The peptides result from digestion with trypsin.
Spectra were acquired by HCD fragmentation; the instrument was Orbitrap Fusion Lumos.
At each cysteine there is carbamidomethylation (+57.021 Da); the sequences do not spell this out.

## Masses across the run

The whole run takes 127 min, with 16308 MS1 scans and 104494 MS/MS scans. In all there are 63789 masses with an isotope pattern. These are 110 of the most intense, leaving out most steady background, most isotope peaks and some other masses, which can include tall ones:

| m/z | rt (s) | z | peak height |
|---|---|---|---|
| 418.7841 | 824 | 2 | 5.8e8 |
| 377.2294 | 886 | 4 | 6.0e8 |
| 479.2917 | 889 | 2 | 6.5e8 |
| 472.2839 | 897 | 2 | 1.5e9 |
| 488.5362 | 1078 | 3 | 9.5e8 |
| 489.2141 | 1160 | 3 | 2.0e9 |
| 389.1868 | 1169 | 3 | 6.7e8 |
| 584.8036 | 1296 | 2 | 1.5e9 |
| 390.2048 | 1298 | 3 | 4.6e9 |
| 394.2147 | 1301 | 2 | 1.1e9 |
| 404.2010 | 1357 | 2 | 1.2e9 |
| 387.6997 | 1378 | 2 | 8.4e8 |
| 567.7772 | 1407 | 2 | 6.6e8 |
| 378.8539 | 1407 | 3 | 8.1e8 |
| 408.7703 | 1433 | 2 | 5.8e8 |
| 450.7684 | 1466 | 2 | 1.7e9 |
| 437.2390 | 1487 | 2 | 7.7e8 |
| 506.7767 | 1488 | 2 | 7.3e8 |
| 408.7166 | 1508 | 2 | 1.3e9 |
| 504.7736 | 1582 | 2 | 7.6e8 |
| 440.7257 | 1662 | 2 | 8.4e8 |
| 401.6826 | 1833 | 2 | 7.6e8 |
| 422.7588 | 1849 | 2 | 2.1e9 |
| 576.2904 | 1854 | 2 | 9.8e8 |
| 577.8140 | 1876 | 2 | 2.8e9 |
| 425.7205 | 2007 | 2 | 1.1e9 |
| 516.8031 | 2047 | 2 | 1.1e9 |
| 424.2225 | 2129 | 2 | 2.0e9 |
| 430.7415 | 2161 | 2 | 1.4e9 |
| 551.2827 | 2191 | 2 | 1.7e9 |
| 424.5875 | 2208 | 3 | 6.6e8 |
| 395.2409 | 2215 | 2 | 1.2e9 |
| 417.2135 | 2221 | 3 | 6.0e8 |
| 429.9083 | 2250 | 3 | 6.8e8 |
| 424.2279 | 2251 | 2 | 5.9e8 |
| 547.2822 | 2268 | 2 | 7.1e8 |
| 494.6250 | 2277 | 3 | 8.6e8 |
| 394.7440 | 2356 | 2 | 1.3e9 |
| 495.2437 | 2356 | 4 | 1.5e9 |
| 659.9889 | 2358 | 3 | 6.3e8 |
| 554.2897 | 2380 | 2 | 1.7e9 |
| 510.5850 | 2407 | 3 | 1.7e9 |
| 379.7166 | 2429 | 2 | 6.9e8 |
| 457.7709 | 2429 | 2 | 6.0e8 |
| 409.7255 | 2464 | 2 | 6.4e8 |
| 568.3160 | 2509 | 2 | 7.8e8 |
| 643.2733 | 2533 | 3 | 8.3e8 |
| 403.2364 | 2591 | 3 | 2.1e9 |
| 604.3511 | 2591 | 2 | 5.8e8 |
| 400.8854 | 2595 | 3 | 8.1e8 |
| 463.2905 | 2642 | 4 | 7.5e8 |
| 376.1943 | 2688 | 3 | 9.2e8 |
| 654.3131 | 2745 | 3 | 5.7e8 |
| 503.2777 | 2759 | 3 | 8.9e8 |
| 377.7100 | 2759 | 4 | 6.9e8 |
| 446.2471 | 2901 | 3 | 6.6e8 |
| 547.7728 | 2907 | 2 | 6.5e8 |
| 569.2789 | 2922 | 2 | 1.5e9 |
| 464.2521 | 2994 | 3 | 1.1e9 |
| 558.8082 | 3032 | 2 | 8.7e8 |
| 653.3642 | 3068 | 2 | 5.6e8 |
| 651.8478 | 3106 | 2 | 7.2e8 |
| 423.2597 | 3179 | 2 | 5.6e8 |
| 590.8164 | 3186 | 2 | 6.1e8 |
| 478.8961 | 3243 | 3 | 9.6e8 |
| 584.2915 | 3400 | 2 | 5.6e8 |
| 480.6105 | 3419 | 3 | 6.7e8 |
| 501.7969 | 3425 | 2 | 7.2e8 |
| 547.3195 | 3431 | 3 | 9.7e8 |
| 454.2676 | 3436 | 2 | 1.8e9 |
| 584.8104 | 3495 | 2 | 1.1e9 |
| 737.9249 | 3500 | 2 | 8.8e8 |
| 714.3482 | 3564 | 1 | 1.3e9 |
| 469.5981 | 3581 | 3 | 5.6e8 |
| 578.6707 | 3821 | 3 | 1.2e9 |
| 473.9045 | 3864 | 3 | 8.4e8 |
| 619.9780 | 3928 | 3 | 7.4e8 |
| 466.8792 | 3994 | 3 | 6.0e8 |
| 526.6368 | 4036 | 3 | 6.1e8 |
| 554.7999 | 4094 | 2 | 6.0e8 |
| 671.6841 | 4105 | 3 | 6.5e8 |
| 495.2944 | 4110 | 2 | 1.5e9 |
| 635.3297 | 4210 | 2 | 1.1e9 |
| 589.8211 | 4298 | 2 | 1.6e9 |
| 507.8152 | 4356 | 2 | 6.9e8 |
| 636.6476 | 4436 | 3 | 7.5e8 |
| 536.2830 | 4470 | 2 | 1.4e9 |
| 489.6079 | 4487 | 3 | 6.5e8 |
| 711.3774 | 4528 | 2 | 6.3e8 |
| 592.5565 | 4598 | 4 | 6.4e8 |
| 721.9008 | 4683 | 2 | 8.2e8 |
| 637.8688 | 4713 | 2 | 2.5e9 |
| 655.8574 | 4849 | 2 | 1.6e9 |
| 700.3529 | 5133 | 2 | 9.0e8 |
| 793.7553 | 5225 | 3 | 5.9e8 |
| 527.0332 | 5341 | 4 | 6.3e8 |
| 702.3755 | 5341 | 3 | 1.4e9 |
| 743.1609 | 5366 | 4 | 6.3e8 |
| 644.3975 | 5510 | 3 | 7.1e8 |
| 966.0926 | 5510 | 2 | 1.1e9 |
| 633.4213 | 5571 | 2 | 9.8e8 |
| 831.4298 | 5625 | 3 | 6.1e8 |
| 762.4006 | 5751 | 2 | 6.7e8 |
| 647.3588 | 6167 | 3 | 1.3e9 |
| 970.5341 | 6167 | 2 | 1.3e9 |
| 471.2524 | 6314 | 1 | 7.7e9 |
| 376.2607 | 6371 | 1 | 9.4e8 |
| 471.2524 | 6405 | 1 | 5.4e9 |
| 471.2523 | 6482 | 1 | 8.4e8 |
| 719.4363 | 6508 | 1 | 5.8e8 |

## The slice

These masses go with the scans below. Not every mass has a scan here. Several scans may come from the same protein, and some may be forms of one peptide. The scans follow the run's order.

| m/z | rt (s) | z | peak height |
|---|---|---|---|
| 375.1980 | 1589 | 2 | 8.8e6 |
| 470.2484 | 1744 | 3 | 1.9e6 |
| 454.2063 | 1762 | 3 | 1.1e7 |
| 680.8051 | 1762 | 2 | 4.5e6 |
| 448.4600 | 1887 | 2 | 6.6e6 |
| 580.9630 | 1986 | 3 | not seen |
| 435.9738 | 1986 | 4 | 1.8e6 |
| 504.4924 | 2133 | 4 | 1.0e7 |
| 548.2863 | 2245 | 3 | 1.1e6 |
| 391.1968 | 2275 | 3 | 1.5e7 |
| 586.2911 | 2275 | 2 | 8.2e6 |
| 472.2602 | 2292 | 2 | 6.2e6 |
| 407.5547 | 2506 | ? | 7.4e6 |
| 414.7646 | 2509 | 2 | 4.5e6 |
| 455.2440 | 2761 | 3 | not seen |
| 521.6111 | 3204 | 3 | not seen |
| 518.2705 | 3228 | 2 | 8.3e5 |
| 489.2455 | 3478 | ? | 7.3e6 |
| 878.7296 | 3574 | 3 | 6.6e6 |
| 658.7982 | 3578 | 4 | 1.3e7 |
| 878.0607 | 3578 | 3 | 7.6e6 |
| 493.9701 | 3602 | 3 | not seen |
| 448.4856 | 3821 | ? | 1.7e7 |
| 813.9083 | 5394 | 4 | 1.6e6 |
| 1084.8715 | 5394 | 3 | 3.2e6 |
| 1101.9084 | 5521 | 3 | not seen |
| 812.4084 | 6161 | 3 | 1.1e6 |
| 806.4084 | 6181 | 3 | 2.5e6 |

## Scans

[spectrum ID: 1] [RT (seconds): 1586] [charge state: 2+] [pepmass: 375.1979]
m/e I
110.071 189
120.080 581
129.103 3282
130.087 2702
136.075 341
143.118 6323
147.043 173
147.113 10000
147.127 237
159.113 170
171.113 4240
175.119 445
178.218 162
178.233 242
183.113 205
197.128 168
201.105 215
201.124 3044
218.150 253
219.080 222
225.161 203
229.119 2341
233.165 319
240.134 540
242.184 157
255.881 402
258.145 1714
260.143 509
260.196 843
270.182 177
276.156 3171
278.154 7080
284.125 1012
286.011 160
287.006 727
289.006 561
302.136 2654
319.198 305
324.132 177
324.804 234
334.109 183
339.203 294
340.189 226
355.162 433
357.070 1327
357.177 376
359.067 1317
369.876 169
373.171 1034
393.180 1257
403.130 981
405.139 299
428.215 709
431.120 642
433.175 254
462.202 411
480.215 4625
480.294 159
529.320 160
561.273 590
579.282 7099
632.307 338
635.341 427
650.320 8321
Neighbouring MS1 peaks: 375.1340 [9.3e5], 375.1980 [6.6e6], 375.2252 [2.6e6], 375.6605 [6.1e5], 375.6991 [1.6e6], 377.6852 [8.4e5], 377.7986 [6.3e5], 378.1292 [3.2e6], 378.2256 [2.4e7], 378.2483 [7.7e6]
Assigned peaks: 147.113 y1 +K, 278.154 y2 +M, 393.180 y3 +D, 480.215 y4 +S, 579.282 y5 +V, 650.320 y6 +A, 171.113 b2 +VA, 270.182 b3 +V, 129.103 y1-H2O, 130.087 y1-NH3, 260.143 y2-H2O, 462.202 y4-H2O, 561.273 y5-H2O, 632.307 y6-H2O, 339.203 b4-H2O, 143.118 a2, 242.184 a3, 240.134 int(AVS-H2O), 258.145 int(AVS), 284.125 int(VSD-H2O), 302.136 int(VSD), 334.109 int(SDM), 373.171 int(AVSD), 433.175 int(VSDM)
Rank 1: VAVSDMK (0.99)

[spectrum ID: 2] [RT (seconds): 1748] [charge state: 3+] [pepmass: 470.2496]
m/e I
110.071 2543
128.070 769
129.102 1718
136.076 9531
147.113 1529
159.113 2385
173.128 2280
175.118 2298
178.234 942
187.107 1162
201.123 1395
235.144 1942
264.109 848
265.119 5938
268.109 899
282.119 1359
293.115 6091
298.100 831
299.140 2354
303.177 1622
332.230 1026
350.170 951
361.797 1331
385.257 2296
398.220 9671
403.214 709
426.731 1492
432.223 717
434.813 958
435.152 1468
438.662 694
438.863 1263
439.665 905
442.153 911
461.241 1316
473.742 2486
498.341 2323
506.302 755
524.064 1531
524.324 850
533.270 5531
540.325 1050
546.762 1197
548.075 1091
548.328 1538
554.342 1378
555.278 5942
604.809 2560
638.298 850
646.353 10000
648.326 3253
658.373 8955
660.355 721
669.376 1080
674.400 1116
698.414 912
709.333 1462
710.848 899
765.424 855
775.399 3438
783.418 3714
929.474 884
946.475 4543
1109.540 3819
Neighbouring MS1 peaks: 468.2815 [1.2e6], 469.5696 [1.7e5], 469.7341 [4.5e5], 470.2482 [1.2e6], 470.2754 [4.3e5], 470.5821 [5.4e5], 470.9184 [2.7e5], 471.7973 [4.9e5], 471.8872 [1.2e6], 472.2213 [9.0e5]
Assigned peaks: 147.113 y1 +K, 332.230 y3 +GK, 235.144 y4²⁺ +H, 540.325 y5 +A, 669.376 y6 +E, 783.418 y7 +N, 946.475 y8 +Y, 473.742 y8²⁺, 1109.540 y9 +Y, 555.278 y9²⁺, 604.809 y10²⁺ +V, 648.326 y11²⁺ +S, 201.123 b2 +IS, 129.102 y1-H2O, 546.762 y9-NH3²⁺, 173.128 a2, 350.170 int(SVY), 110.071 imm(H), 136.076 imm(Y)
Rank 1: ISVYYNEAHGKK (0.90)
Another precursor seems to contribute: YEITEQR (2+), giving 175.118 y1, 293.115 b2, 303.177 y2, 432.223 y3, 533.270 y4, 646.353 y5, 775.399 y6

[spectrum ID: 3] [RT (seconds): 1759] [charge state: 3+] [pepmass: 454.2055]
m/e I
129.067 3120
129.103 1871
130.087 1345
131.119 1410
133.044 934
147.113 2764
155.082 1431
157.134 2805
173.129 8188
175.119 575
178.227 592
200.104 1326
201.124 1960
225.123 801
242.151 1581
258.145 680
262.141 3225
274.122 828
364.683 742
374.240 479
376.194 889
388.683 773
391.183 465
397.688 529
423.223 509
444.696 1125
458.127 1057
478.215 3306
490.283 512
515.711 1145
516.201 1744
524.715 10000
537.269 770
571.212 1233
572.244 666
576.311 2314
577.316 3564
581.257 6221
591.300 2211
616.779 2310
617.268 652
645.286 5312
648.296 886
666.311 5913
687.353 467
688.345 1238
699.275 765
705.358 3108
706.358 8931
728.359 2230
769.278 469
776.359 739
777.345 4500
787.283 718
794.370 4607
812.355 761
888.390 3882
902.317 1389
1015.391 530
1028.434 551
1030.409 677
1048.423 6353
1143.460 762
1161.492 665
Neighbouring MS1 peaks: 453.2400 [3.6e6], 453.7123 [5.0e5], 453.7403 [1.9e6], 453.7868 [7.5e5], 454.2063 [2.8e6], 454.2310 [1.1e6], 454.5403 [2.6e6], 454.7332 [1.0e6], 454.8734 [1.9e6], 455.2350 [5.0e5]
Assigned peaks: 147.113 y1 +K, 262.141 y2 +D, 391.183 y3 +E, 478.215 y4 +S, 591.300 y5 +L, 728.359 y6 +H, 364.683 y6²⁺, 888.390 y7 +C, 444.696 y7²⁺, 1048.423 y8 +C, 524.715 y8²⁺, 581.257 y9²⁺ +I, 616.779 y10²⁺ +A, 645.286 y11²⁺ +G, 129.067 b2 +AG, 200.104 b3 +A, 129.103 y1-H2O, 130.087 y1-NH3, 1030.409 y8-H2O, 515.711 y8-H2O²⁺, 516.201 y8-NH3²⁺, 173.129 int(LS-CO), 201.124 int(LS), 242.151 int(GAI), 274.122 int(IC), 458.127 int(CCH), 571.212 int(ICCH), 133.044 imm(C(cam))
Rank 1: AGAICCHLSEDK (0.99)

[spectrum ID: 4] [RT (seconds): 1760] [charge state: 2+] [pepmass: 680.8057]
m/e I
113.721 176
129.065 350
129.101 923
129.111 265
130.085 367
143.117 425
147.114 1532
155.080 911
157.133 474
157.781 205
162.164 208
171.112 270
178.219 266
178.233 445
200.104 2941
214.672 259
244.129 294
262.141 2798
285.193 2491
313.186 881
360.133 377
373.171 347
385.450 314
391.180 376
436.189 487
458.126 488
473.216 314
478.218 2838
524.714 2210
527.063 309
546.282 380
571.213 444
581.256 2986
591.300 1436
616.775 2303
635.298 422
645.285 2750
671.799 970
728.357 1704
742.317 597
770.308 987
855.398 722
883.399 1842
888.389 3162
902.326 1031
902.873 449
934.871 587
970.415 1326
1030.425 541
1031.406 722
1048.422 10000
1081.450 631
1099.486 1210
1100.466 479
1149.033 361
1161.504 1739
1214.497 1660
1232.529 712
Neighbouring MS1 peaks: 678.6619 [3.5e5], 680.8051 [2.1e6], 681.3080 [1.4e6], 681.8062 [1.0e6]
The same neutral mass as scan 3, in a different charge state and at about the same time. Recurring here: scan 3's y5, y6, y7, y8, y8²⁺, y9²⁺, y10²⁺ and y11²⁺.
Assigned peaks: 147.114 y1 +K, 262.141 y2 +D, 391.180 y3 +E, 478.218 y4 +S, 591.300 y5 +L, 728.357 y6 +H, 888.389 y7 +C, 1048.422 y8 +C, 524.714 y8²⁺, 1161.504 y9 +I, 581.256 y9²⁺, 1232.529 y10 +A, 616.775 y10²⁺, 645.285 y11²⁺ +G, 129.065 b2 +AG, 200.104 b3 +A, 313.186 b4 +I, 473.216 b5 +C, 770.308 b7 +CH, 883.399 b8 +L, 970.415 b9 +S, 1214.497 b11 +ED, 129.101 y1-H2O, 130.085 y1-NH3, 244.129 y2-H2O, 373.171 y3-H2O, 436.189 y7-NH3²⁺, 1031.406 y8-NH3, 1081.450 b10-H2O, 285.193 a4, 742.317 a7, 855.398 a8, 671.799 prec-H2O²⁺, 458.126 int(CCH), 571.213 int(ICCH)
Rank 1: AGAICCHLSEDK (0.99)

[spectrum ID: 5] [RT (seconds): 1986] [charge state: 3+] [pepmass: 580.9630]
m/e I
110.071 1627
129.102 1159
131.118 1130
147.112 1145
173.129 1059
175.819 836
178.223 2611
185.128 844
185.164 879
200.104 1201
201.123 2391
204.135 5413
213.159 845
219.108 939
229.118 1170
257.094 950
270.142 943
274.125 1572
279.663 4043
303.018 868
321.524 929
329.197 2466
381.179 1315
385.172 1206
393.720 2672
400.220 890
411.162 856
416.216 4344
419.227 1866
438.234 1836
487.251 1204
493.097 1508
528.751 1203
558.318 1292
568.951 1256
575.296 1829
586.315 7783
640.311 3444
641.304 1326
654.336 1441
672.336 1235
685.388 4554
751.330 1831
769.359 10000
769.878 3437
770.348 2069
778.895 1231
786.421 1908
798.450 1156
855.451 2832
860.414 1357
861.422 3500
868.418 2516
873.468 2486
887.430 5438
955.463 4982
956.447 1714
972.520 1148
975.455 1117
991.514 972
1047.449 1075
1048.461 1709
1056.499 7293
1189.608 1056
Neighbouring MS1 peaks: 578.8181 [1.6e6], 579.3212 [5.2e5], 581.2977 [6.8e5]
Assigned peaks: 147.112 y1 +K, 204.135 y2 +G, 416.216 y4 +PD, 640.311 y6 +SH, 769.359 y7 +E, 385.172 y7²⁺, 868.418 y8 +V, 955.463 y9 +S, 1056.499 y10 +T, 528.751 y10²⁺, 487.251 b4, 586.315 b5 +V, 685.388 b6 +V, 786.421 b7 +T, 393.720 b7²⁺, 873.468 b8 +S, 972.520 b9 +V, 129.102 y1-H2O, 751.330 y7-H2O, 855.451 b8-H2O, 654.336 b12-H2O²⁺, 558.318 a5, 575.296 prec-NH3³⁺, 173.129 int(VT-CO), 201.123 int(VT), 229.118 int(VE), 110.071 imm(H)
Rank 1: LRGCVVTSVESHPDGK (0.99)

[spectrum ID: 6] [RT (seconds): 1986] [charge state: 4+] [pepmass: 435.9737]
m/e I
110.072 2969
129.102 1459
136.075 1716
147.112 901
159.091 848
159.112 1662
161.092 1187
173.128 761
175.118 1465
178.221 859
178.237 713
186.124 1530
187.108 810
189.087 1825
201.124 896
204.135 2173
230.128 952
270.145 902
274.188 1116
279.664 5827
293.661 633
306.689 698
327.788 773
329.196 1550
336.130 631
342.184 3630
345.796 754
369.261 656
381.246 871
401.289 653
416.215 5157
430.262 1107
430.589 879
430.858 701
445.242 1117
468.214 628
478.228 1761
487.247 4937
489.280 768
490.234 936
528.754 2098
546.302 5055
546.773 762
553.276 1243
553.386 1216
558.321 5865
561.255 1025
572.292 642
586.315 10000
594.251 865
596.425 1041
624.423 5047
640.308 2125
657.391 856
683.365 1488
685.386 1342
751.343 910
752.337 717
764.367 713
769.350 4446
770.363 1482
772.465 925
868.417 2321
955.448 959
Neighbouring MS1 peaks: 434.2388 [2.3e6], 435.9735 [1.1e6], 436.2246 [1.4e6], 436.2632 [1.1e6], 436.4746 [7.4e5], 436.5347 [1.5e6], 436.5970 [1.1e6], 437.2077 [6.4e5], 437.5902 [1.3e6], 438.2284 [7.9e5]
The same neutral mass as scan 5, at another charge and at about the same time. The peaks in common include scan 5's y1, y2, y4, y6, y7, y8, y9 and y10²⁺.
Assigned peaks: 147.112 y1 +K, 204.135 y2 +G, 416.215 y4 +PD, 553.276 y5 +H, 640.308 y6 +S, 769.350 y7 +E, 868.417 y8 +V, 955.448 y9 +S, 478.228 y9²⁺, 528.754 y10²⁺ +T, 487.247 b4, 586.315 b5 +V, 293.661 b5²⁺, 685.386 b6 +V, 129.102 y1-H2O, 186.124 y2-H2O, 187.108 y2-NH3, 751.343 y7-H2O, 558.321 a5, 657.391 a6, 110.072 imm(H)
Rank 1: LRGCVVTSVESHPDGK (0.99)
Another precursor seems to contribute: RVLIAAHGNSLR (3+), giving 175.118 y1, 369.261 b3, 489.280 y4, 546.302 y5, 553.386 b5, 624.423 b6, 683.365 y6

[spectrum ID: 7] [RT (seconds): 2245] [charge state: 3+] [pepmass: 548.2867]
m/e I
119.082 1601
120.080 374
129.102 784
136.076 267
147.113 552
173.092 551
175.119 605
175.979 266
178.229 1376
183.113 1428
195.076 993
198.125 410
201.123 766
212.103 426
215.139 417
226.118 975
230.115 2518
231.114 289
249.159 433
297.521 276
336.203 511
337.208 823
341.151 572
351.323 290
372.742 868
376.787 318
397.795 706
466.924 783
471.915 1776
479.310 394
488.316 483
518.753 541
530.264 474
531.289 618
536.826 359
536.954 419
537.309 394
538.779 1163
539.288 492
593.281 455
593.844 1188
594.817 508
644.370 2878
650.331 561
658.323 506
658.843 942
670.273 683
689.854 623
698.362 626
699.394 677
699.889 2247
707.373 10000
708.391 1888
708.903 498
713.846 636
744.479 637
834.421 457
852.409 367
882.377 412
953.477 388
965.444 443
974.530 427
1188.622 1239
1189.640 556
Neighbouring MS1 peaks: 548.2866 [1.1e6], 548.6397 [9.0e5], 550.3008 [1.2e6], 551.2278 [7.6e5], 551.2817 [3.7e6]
Assigned peaks: 147.113 y1 +K, 744.479 y6, 372.742 y6²⁺, 974.530 y8 +DD, 537.309 y9²⁺ +V, 1188.622 y10 +D, 594.817 y10²⁺, 658.843 y11²⁺ +Q, 707.373 y12²⁺ +P, 471.915 y12³⁺, 230.115 b2 +TQ, 129.102 y1-H2O, 650.331 y11-NH3²⁺, 698.362 y12-H2O²⁺, 212.103 b2-H2O, 670.273 int(PQDVDD)
Rank 1: TQPQDVDDVRITQK (0.99)

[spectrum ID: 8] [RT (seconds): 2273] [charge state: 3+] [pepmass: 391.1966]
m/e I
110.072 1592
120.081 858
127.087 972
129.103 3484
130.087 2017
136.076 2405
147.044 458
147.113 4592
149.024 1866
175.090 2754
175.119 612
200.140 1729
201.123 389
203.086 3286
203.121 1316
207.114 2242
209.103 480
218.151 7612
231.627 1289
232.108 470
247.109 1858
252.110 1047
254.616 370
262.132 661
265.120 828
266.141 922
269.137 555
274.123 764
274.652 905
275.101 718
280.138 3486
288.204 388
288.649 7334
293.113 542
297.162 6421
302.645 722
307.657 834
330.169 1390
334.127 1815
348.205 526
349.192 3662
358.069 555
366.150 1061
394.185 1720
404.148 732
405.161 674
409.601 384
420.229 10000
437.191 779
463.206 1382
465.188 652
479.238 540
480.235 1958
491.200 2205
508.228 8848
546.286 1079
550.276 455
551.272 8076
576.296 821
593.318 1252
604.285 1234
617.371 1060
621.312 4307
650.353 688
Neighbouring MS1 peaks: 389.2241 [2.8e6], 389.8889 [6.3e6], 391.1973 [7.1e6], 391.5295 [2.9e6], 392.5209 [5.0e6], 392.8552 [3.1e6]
Assigned peaks: 147.113 y1 +K, 218.151 y2 +A, 349.192 y3 +M, 420.229 y4 +A, 551.272 y5 +M, 280.138 b3 +AAH, 394.185 b4 +N, 508.228 b5 +N, 254.616 b5²⁺, 621.312 b6 +L, 129.103 y1-H2O, 130.087 y1-NH3, 200.140 y2-H2O, 201.123 y2-NH3, 262.132 b3-H2O, 491.200 b5-NH3, 604.285 b6-NH3, 302.645 b6-NH3²⁺, 480.235 a5, 593.318 a6, 175.090 int(MA-CO), 203.086 int(MA), 209.103 int(AH), 252.110 int(HN), 274.123 int(AMA), 334.127 int(MAM), 405.161 int(MAMA), 437.191 int(AHNN), 479.238 int(HNNL), 110.072 imm(H)
Rank 1: AAHNNLMAMAK (0.99)

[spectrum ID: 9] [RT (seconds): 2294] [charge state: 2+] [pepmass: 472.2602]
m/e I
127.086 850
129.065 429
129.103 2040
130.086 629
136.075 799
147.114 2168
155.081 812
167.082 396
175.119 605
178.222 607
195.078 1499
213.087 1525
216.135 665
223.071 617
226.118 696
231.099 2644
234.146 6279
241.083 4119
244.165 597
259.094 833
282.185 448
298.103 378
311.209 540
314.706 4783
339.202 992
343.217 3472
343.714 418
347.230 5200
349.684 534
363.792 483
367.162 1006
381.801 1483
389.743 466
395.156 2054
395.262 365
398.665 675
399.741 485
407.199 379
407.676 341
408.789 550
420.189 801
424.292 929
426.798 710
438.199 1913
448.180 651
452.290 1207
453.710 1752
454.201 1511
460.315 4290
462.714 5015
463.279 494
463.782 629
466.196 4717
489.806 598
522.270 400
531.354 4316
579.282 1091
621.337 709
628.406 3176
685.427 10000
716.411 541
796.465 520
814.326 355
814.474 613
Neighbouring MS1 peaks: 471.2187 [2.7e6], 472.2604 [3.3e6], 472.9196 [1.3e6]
Assigned peaks: 147.114 y1 +K, 234.146 y2 +S, 347.230 y3 +I, 460.315 y4 +L, 531.354 y5 +A, 628.406 y6 +P, 314.706 y6²⁺, 685.427 y7 +G, 343.217 y7²⁺, 814.474 y8 +E, 259.094 b2 +EE, 129.103 y1-H2O, 130.086 y1-NH3, 216.135 y2-H2O, 796.465 y8-H2O, 241.083 b2-H2O, 298.103 b3-H2O, 395.156 b4-H2O, 466.196 b5-H2O, 579.282 b6-H2O, 231.099 a2, 127.086 int(GP-CO), 155.081 int(GP), 226.118 int(GPA), 282.185 int(PAL), 339.202 int(GPAL)
Rank 1: EEGPALISK (0.99)

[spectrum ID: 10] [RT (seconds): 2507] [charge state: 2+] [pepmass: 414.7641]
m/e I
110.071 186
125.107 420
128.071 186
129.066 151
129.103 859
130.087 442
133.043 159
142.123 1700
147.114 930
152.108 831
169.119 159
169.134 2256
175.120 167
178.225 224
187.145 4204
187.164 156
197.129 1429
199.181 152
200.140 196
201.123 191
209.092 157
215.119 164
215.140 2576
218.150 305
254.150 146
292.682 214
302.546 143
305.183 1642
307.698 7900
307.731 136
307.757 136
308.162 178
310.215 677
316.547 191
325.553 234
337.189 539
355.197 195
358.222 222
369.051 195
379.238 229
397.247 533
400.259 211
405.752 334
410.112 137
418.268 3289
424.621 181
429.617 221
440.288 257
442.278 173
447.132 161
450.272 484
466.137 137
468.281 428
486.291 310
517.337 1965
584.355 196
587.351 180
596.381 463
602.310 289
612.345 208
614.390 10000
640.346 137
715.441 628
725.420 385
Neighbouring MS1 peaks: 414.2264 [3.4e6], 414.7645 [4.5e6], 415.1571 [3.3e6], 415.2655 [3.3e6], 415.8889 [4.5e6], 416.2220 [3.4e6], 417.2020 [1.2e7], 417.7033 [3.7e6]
Assigned peaks: 147.114 y1 +K, 218.150 y2 +A, 305.183 y3 +S, 418.268 y4 +L, 517.337 y5 +V, 614.390 y6 +P, 307.698 y6²⁺, 715.441 y7 +T, 358.222 y7²⁺, 215.140 b2 +LT, 129.103 y1-H2O, 130.087 y1-NH3, 200.140 y2-H2O, 201.123 y2-NH3, 400.259 y4-H2O, 596.381 y6-H2O, 197.129 b2-H2O, 187.145 a2, 310.215 int(PVL), 397.247 int(PVLS), 468.281 int(PVLSA)
Rank 1: LTPVLSAK (0.99)

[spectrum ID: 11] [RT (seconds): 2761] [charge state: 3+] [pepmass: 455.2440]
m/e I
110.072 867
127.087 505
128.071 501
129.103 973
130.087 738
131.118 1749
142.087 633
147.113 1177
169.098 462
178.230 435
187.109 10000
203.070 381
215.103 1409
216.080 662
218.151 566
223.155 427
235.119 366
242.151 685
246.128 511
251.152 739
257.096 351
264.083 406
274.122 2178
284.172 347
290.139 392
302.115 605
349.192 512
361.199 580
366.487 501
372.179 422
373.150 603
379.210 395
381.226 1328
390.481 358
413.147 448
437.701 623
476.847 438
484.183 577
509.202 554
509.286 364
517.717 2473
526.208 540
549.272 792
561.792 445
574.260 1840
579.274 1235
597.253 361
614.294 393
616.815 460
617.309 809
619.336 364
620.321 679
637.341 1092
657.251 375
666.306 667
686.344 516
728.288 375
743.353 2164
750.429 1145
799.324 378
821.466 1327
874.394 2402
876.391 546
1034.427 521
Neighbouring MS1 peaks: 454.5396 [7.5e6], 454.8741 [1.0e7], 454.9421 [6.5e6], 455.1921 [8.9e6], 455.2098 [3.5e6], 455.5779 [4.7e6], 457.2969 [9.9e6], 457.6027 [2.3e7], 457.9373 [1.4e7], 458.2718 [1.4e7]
Assigned peaks: 147.113 y1 +K, 284.172 y2 +H, 381.226 y3 +P, 509.286 y4 +Q, 637.341 y5 +Q, 750.429 y6 +L, 821.466 y7 +A, 561.792 y9²⁺ +DW, 242.151 b2 +LQ, 614.294 b5 +DWA, 129.103 y1-H2O, 130.087 y1-NH3, 620.321 y5-NH3, 616.815 y10-H2O²⁺, 617.309 y10-NH3²⁺, 373.150 int(DWA), 110.072 imm(H)
Rank 1: LQDWALQQPHK (0.99)
Another precursor seems to contribute: DVLCMGHAEMAK (3+), giving 215.103 b2, 218.151 y2, 349.192 y3, 549.272 y5, 743.353 y7, 874.394 y8, 1034.427 y9

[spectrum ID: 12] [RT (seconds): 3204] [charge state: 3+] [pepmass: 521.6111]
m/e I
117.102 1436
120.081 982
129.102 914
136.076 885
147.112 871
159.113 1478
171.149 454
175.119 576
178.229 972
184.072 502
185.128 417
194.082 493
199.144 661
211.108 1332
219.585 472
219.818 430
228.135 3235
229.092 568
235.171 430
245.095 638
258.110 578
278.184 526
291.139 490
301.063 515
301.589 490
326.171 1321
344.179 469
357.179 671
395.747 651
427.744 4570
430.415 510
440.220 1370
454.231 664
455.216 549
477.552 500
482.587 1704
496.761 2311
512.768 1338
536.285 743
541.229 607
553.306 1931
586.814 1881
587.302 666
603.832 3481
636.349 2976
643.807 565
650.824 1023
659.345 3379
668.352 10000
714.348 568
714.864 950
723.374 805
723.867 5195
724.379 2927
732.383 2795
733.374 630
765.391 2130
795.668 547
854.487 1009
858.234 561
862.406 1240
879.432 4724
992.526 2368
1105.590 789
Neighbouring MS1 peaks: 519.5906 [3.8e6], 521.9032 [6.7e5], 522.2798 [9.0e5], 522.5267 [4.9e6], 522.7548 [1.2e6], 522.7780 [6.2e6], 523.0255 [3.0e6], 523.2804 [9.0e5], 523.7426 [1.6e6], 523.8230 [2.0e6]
Assigned peaks: 147.112 y1 +K, 636.349 y5, 765.391 y6 +E, 879.432 y7 +N, 440.220 y7²⁺, 992.526 y8 +L, 496.761 y8²⁺, 1105.590 y9 +L, 553.306 y9²⁺, 603.832 y10²⁺ +T, 668.352 y11²⁺ +E, 732.383 y12²⁺ +Q, 228.135 b2 +VQ, 357.179 b3 +E, 129.102 y1-H2O, 862.406 y7-NH3, 659.345 y11-H2O²⁺, 723.374 y12-H2O²⁺, 723.867 y12-NH3²⁺, 211.108 b2-NH3, 258.110 int(QE), 120.081 imm(F)
Rank 1: VQETLLNEGFREK (0.99)

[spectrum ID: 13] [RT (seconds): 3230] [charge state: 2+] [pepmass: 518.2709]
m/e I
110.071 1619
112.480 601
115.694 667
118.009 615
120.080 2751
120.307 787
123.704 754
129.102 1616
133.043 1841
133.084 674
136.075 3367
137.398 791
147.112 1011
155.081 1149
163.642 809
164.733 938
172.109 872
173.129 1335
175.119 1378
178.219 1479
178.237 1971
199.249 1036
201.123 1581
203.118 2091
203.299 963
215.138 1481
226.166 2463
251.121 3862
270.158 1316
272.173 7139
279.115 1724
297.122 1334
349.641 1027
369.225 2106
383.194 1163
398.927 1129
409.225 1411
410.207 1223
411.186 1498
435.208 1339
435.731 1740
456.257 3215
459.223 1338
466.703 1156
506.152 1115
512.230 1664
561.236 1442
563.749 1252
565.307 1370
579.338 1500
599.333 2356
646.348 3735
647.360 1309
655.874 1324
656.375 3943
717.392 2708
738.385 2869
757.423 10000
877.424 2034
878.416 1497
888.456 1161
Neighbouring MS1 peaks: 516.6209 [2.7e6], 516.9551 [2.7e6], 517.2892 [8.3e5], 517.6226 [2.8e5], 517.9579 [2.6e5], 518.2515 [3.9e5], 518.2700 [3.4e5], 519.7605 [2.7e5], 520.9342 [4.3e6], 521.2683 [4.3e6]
Assigned peaks: 175.119 y1 +R, 272.173 y2 +P, 369.225 y3 +P, 456.257 y4 +S, 656.375 y6 +SL, 757.423 y7 +T, 888.456 y8 +M, 279.115 b2 +FM, 435.731 y8-H2O²⁺, 251.121 a2, 120.080 imm(F)
Rank 1: FMTSLSPPR (0.99)

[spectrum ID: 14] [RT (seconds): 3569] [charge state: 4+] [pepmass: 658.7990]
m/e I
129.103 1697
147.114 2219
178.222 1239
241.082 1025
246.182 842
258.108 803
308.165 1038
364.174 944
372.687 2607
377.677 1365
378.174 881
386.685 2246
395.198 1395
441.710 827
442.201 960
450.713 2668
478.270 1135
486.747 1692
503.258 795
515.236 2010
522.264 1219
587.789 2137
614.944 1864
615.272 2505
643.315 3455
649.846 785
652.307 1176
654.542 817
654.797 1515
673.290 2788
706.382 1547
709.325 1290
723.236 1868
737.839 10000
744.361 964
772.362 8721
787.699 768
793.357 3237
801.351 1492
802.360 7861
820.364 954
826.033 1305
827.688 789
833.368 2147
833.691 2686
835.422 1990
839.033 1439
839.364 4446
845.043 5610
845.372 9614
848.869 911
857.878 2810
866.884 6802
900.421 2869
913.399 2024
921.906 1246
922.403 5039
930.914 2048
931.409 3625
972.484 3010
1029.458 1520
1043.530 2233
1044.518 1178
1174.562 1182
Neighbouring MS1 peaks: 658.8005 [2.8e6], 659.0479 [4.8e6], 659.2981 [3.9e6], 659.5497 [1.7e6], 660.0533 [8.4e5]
Assigned peaks: 147.114 y1 +K, 246.182 y2 +V, 478.270 y4 +MT, 706.382 y6 +VE, 835.422 y7 +E, 972.484 y8 +H, 486.747 y8²⁺, 1043.530 y9 +A, 522.264 y9²⁺, 1174.562 y10 +M, 587.789 y10²⁺, 652.307 y11²⁺ +E, 709.325 y12²⁺ +N, 737.839 y13²⁺ +G, 802.360 y14²⁺ +E, 866.884 y15²⁺ +E, 930.914 y16²⁺ +Q, 787.699 y20³⁺, 826.033 y21³⁺ +D, 845.043 y22³⁺ +G, 643.315 b6, 772.362 b7 +E, 386.685 b7²⁺, 900.421 b8 +Q, 450.713 b8²⁺, 1029.458 b9 +E, 515.236 b9²⁺, 793.357 y14-H2O²⁺, 857.878 y15-H2O²⁺, 921.906 y16-H2O²⁺, 922.403 y16-NH3²⁺, 377.677 b7-H2O²⁺, 378.174 b7-NH3²⁺, 441.710 b8-H2O²⁺, 442.201 b8-NH3²⁺, 129.103 a2, 654.542 prec-NH3⁴⁺, 258.108 int(EQ), 654.797 prec-NH3⁴⁺ iso1, 845.372 y22³⁺ iso1, 931.409 y16²⁺ iso1
Rank 1: VGDRNTEQEEGNEMAHEVEMTVK (0.99)

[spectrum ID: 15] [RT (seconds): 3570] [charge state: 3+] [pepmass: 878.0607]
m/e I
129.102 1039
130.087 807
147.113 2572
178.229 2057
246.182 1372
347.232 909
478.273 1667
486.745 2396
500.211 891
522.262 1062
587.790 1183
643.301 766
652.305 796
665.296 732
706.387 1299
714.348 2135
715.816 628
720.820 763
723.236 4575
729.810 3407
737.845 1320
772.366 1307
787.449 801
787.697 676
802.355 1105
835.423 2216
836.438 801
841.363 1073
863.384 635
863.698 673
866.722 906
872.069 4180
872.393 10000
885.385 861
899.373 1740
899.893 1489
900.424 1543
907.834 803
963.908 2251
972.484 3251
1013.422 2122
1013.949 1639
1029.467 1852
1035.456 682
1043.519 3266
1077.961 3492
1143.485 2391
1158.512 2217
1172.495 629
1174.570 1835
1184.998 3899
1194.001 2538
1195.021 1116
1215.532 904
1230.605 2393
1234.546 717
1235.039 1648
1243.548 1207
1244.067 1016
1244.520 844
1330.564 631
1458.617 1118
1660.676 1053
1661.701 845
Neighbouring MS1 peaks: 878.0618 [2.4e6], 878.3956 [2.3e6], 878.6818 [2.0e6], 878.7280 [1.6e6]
Same neutral mass as scan 14, in a different charge state and at about the same time. The peaks in common include that scan's y9, y9²⁺, y10, y10²⁺, y11²⁺, y13²⁺, y14²⁺ and y20³⁺.
Assigned peaks: 147.113 y1 +K, 246.182 y2 +V, 347.232 y3 +T, 478.273 y4 +M, 706.387 y6 +VE, 835.423 y7 +E, 972.484 y8 +H, 486.745 y8²⁺, 1043.519 y9 +A, 522.262 y9²⁺, 1174.570 y10 +M, 587.790 y10²⁺, 652.305 y11²⁺ +E, 737.845 y13²⁺ +GN, 802.355 y14²⁺ +E, 787.697 y20³⁺, 772.366 b7, 900.424 b8 +Q, 1029.467 b9 +E, 1158.512 b10 +E, 1215.532 b11 +G, 665.296 b12²⁺ +N, 1458.617 b13 +E, 729.810 b13²⁺, 1660.676 b15 +MA, 899.373 b16²⁺ +H, 963.908 b17²⁺ +E, 1013.422 b18²⁺ +V, 1077.961 b19²⁺ +E, 1143.485 b20²⁺ +M, 1194.001 b21²⁺ +T, 1243.548 b22²⁺ +V, 130.087 y1-NH3, 643.301 y11-H2O²⁺, 1172.495 y20-NH3²⁺, 720.820 b13-H2O²⁺, 1184.998 b21-H2O²⁺, 1234.546 b22-H2O²⁺, 1235.039 b22-NH3²⁺, 129.102 a2, 872.069 prec-H2O³⁺, 872.393 prec-NH3³⁺
Rank 1: VGDRNTEQEEGNEMAHEVEMTVK (0.99)

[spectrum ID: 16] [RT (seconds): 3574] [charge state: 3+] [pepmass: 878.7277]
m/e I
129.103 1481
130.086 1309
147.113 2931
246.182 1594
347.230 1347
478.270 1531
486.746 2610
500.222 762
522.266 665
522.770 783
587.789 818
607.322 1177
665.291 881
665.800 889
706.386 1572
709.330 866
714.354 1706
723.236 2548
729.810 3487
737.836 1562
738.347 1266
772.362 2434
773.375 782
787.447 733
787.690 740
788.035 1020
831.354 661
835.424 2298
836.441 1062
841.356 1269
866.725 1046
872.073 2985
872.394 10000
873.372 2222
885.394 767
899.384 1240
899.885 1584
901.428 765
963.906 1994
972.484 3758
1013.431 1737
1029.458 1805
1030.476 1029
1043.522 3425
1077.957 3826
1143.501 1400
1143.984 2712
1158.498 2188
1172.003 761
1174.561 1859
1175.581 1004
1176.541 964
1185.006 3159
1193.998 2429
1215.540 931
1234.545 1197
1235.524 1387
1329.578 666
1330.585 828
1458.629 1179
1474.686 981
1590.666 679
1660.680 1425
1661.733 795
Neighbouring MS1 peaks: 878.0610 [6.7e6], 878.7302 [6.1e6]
Assigned peaks: 147.113 y1 +K, 246.182 y2 +V, 347.230 y3 +T, 478.270 y4 +M, 607.322 y5 +E, 706.386 y6 +V, 835.424 y7 +E, 972.484 y8 +H, 486.746 y8²⁺, 1043.522 y9 +A, 522.266 y9²⁺, 1174.561 y10 +M, 587.789 y10²⁺, 709.330 y12²⁺ +NE, 1474.686 y13 +G, 737.836 y13²⁺, 787.690 y20³⁺, 772.362 b7, 1029.458 b9 +QE, 1158.498 b10 +E, 1215.540 b11 +G, 1329.578 b12 +N, 665.291 b12²⁺, 1458.629 b13 +E, 729.810 b13²⁺, 1660.680 b15 +MA, 899.384 b16²⁺ +H, 963.906 b17²⁺ +E, 1013.431 b18²⁺ +V, 1077.957 b19²⁺ +E, 1193.998 b21²⁺ +MT, 130.086 y1-NH3, 1172.003 y20-H2O²⁺, 1185.006 b21-H2O²⁺, 1234.545 b22-H2O²⁺, 129.103 a2, 872.394 prec-NH3³⁺, 522.770 y9²⁺ iso1, 899.885 b16²⁺ iso1, 1330.585 b12 iso1
Rank 1: VGDRNTEQEEGNEMAHEVEMTVK with an M+2 precursor (0.99)

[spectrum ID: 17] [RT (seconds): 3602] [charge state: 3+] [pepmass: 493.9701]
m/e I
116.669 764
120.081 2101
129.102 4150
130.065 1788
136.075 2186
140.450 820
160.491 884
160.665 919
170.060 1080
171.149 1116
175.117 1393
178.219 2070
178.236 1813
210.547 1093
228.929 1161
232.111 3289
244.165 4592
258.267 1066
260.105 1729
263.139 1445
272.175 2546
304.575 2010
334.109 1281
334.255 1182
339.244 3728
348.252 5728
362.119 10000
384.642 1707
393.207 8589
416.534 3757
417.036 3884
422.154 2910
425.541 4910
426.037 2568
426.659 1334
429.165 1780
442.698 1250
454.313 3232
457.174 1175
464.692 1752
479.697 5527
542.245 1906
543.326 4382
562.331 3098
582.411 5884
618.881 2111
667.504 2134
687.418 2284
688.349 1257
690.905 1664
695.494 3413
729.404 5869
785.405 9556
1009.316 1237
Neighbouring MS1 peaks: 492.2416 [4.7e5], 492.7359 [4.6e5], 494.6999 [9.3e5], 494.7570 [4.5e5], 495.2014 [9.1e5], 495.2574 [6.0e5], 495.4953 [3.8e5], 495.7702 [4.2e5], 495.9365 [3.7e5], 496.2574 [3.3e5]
Assigned peaks: 244.165 y2 +PK, 688.349 y6, 785.405 y7 +P, 393.207 y7²⁺, 454.313 b4, 582.411 b5 +K, 695.494 b6 +L, 348.252 b6²⁺, 562.331 b10²⁺, 618.881 b11²⁺ +I, 129.102 y1-H2O, 339.244 b6-H2O²⁺, 667.504 a6, 429.165 int(PDSE), 542.245 int(PDSEI)
Rank 1: RLAIKLPDSEIPK (0.99)

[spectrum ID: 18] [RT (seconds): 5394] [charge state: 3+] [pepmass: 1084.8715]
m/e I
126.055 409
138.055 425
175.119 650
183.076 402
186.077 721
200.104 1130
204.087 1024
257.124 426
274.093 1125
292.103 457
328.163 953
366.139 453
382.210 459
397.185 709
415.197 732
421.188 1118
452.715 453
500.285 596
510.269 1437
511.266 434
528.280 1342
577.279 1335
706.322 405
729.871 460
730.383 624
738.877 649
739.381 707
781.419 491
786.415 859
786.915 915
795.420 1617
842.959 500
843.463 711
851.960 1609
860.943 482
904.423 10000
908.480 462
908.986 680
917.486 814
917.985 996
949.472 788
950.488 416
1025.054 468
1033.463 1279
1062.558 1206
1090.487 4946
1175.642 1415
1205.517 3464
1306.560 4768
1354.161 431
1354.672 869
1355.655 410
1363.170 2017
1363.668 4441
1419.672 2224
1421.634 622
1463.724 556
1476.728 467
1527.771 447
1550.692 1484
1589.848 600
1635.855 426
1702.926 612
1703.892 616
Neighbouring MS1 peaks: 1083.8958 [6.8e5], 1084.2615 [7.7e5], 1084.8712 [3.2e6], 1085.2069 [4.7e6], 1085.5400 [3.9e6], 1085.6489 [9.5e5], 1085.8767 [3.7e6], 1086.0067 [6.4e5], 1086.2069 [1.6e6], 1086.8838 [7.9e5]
Assigned peaks: 175.119 y1 +R, 421.188 y3 +MD, 577.279 y5 +GV, 706.322 y6 +E, 904.423 y8 +PT, 452.715 y8²⁺, 1033.463 y9 +E, 1090.487 y10 +G, 1205.517 y11 +D, 1306.560 y12 +T, 1550.692 y14 +ML, 1363.170 y25²⁺, 200.104 b2 +AQ, 328.163 b3 +Q, 415.197 b4 +S, 528.280 b5 +L, 1363.668 b13, 738.877 b14²⁺ +I, 1589.848 b15 +L, 795.420 b15²⁺, 1702.926 b16 +I, 851.960 b16²⁺, 917.486 b17²⁺ +M, 1354.161 y25-H2O²⁺, 183.076 b2-NH3, 397.185 b4-H2O, 510.269 b5-H2O, 729.871 b14-H2O²⁺, 786.415 b15-H2O²⁺, 786.915 b15-NH3²⁺, 842.959 b16-H2O²⁺, 908.480 b17-H2O²⁺, 500.285 a5, 257.124 int(QQ), 739.381 b14²⁺ iso1, 843.463 b16-H2O²⁺ iso1, 908.986 b17-H2O²⁺ iso1, 917.985 b17²⁺ iso1, 1354.672 y25-H2O²⁺ iso1
Rank 1: AQQSLPELSNHASILIMLTDGEPTEGVMDR (0.99)

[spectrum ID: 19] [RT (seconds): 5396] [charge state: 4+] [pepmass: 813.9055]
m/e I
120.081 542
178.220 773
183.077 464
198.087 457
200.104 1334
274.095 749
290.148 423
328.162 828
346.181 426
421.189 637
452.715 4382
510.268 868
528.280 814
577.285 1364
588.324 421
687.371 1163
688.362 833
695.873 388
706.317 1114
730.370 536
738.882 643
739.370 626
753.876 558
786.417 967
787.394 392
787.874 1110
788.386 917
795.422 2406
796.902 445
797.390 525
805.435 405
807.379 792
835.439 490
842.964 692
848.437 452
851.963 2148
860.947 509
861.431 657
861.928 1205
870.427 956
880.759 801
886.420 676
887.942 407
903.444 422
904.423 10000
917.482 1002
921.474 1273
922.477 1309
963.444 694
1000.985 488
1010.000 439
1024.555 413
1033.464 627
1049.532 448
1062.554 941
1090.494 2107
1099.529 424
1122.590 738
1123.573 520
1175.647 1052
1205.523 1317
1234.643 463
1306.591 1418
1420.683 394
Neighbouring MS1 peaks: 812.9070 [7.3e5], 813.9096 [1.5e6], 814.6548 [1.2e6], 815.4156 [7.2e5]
The same neutral mass as scan 18, at another charge and at about the same time. The peaks in common include scan 18's y3, y5, y6, y8, y8²⁺, y9, y10 and y11.
Assigned peaks: 290.148 y2 +DR, 421.189 y3 +M, 577.285 y5 +GV, 706.317 y6 +E, 807.379 y7 +T, 904.423 y8 +P, 452.715 y8²⁺, 1033.464 y9 +E, 1090.494 y10 +G, 1205.523 y11 +D, 200.104 b2 +AQ, 328.162 b3 +Q, 528.280 b5 +SL, 738.882 b14²⁺, 795.422 b15²⁺ +L, 851.963 b16²⁺ +I, 917.482 b17²⁺ +M, 1024.555 b19²⁺ +LT, 886.420 y8-H2O, 183.077 b2-NH3, 510.268 b5-H2O, 730.370 b14-NH3²⁺, 786.417 b15-H2O²⁺, 842.964 b16-H2O²⁺, 346.181 int(MLT)
Rank 1: AQQSLPELSNHASILIMLTDGEPTEGVMDR (0.99)

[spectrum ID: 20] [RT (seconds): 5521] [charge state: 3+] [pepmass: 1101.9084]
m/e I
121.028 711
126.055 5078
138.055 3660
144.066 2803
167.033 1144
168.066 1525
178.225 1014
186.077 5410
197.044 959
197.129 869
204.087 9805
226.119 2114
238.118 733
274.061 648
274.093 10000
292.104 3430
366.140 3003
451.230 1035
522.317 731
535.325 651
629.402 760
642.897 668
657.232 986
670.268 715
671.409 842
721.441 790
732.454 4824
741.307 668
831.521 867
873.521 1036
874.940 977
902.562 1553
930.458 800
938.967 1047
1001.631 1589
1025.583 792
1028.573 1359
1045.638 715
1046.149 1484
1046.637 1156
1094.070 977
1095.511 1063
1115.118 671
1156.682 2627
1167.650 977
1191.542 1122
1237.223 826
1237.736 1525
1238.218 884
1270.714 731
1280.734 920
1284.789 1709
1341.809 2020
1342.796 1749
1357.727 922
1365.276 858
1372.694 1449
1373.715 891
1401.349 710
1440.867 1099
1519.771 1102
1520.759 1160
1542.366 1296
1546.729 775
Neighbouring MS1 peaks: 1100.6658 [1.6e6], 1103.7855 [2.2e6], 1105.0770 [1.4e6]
Assigned peaks: 629.402 y7, 873.521 y9 +ML, 1156.682 y12 +PSV, 1270.714 y13 +N, 1357.727 y14 +S, 1025.583 b10, 1167.650 b12 +AA, 1280.734 b13 +I
Rank 1: FTLAHGSVVIAAITSCTN[Deamidated]TSNPSVMLGAGLLAK with an M+1 precursor (0.65); FTLAHGSVVIAAITSCTNTSNPSVMLGAGLLAK with an M+2 precursor (0.10)

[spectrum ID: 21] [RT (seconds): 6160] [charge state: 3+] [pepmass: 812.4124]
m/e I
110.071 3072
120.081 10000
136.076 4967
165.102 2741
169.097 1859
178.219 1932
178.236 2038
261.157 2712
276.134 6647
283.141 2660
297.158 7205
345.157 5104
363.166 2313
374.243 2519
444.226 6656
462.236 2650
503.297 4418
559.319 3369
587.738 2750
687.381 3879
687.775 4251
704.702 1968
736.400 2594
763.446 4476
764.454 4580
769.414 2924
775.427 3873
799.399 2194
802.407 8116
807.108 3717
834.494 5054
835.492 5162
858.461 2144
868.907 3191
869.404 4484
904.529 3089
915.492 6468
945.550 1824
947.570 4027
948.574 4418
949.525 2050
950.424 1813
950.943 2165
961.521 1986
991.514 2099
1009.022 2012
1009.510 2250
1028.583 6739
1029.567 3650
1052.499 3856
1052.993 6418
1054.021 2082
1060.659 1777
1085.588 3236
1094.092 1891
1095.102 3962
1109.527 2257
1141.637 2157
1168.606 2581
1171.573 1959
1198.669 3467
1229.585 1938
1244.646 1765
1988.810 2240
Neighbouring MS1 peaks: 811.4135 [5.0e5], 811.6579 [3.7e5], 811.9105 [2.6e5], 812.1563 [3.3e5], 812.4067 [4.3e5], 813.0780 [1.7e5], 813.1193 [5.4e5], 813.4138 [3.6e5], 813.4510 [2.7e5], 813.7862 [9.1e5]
Assigned peaks: 503.297 y4, 763.446 y6 +FL, 834.494 y7 +A, 947.570 y8 +L, 1060.659 y9 +I, 991.514 y18-NH3²⁺, 120.081 imm(F), 136.076 imm(Y), 764.454 y6 iso1, 835.492 y7 iso1, 948.574 y8 iso1
Rank 1: TM[Oxidation]ADSSYSSEVQAILAFLSLQR with an M+2 precursor (0.60)

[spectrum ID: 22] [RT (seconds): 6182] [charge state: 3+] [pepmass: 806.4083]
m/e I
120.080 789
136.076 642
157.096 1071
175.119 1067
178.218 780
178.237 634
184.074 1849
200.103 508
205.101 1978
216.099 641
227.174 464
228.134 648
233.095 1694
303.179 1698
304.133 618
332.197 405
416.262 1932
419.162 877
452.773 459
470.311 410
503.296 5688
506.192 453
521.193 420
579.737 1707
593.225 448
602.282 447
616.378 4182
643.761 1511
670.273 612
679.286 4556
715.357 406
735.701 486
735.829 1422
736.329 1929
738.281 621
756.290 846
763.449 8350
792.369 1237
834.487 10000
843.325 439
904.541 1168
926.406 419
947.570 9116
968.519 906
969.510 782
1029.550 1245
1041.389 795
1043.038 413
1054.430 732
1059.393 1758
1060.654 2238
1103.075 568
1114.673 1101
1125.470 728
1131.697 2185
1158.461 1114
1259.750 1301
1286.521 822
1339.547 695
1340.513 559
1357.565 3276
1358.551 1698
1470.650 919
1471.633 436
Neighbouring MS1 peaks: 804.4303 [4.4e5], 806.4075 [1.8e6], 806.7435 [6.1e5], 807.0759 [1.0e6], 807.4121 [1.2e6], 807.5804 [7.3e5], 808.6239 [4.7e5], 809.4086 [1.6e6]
Assigned peaks: 175.119 y1 +R, 303.179 y2 +Q, 416.262 y3 +L, 503.296 y4 +S, 616.378 y5 +L, 763.449 y6 +F, 834.487 y7 +A, 947.570 y8 +L, 1060.654 y9 +I, 1131.697 y10 +A, 1259.750 y11 +Q, 233.095 b2 +TM, 304.133 b3 +A, 419.162 b4 +D, 506.192 b5 +S, 593.225 b6 +S, 756.290 b7 +Y, 843.325 b8 +S, 1059.393 b10 +SE, 1158.461 b11 +V, 1286.521 b12 +Q, 1357.565 b13 +A, 1470.650 b14 +I, 1114.673 y10-NH3, 738.281 b7-H2O, 1041.389 b10-H2O, 1339.547 b13-H2O, 205.101 a2, 200.103 int(QA), 227.174 int(IL), 228.134 int(VQ), 332.197 int(LAF), 120.080 imm(F), 136.076 imm(Y)
Rank 1: TMADSSYSSEVQAILAFLSLQR (0.99)

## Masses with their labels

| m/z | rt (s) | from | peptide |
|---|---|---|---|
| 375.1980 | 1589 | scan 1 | VAVSDMK |
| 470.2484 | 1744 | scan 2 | ISVYYNEAHGKK |
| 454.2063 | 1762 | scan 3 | AGAICCHLSEDK |
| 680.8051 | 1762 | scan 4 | AGAICCHLSEDK |
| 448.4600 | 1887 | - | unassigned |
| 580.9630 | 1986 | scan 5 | LRGCVVTSVESHPDGK |
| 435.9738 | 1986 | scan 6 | LRGCVVTSVESHPDGK |
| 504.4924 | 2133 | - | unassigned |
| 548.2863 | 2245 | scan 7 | TQPQDVDDVRITQK |
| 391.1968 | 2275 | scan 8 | AAHNNLMAMAK |
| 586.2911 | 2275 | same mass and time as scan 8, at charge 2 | AAHNNLMAMAK |
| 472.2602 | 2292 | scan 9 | EEGPALISK |
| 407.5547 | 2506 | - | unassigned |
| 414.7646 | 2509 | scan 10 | LTPVLSAK |
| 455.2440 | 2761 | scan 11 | LQDWALQQPHK |
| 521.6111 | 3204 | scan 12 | VQETLLNEGFREK |
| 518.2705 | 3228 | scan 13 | FMTSLSPPR |
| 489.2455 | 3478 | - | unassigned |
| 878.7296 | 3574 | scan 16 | VGDRNTEQEEGNEMAHEVEMTVK with an M+2 precursor |
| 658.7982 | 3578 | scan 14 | VGDRNTEQEEGNEMAHEVEMTVK |
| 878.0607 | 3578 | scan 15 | VGDRNTEQEEGNEMAHEVEMTVK |
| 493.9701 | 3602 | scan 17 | RLAIKLPDSEIPK |
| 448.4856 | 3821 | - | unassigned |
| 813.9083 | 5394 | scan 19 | AQQSLPELSNHASILIMLTDGEPTEGVMDR |
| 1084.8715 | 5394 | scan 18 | AQQSLPELSNHASILIMLTDGEPTEGVMDR |
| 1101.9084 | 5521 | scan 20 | FTLAHGSVVIAAITSCTN[Deamidated]TSNPSVMLGAGLLAK with an M+1 precursor (uncertain) |
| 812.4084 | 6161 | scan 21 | TM[Oxidation]ADSSYSSEVQAILAFLSLQR with an M+2 precursor (uncertain) |
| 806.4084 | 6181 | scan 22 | TMADSSYSSEVQAILAFLSLQR |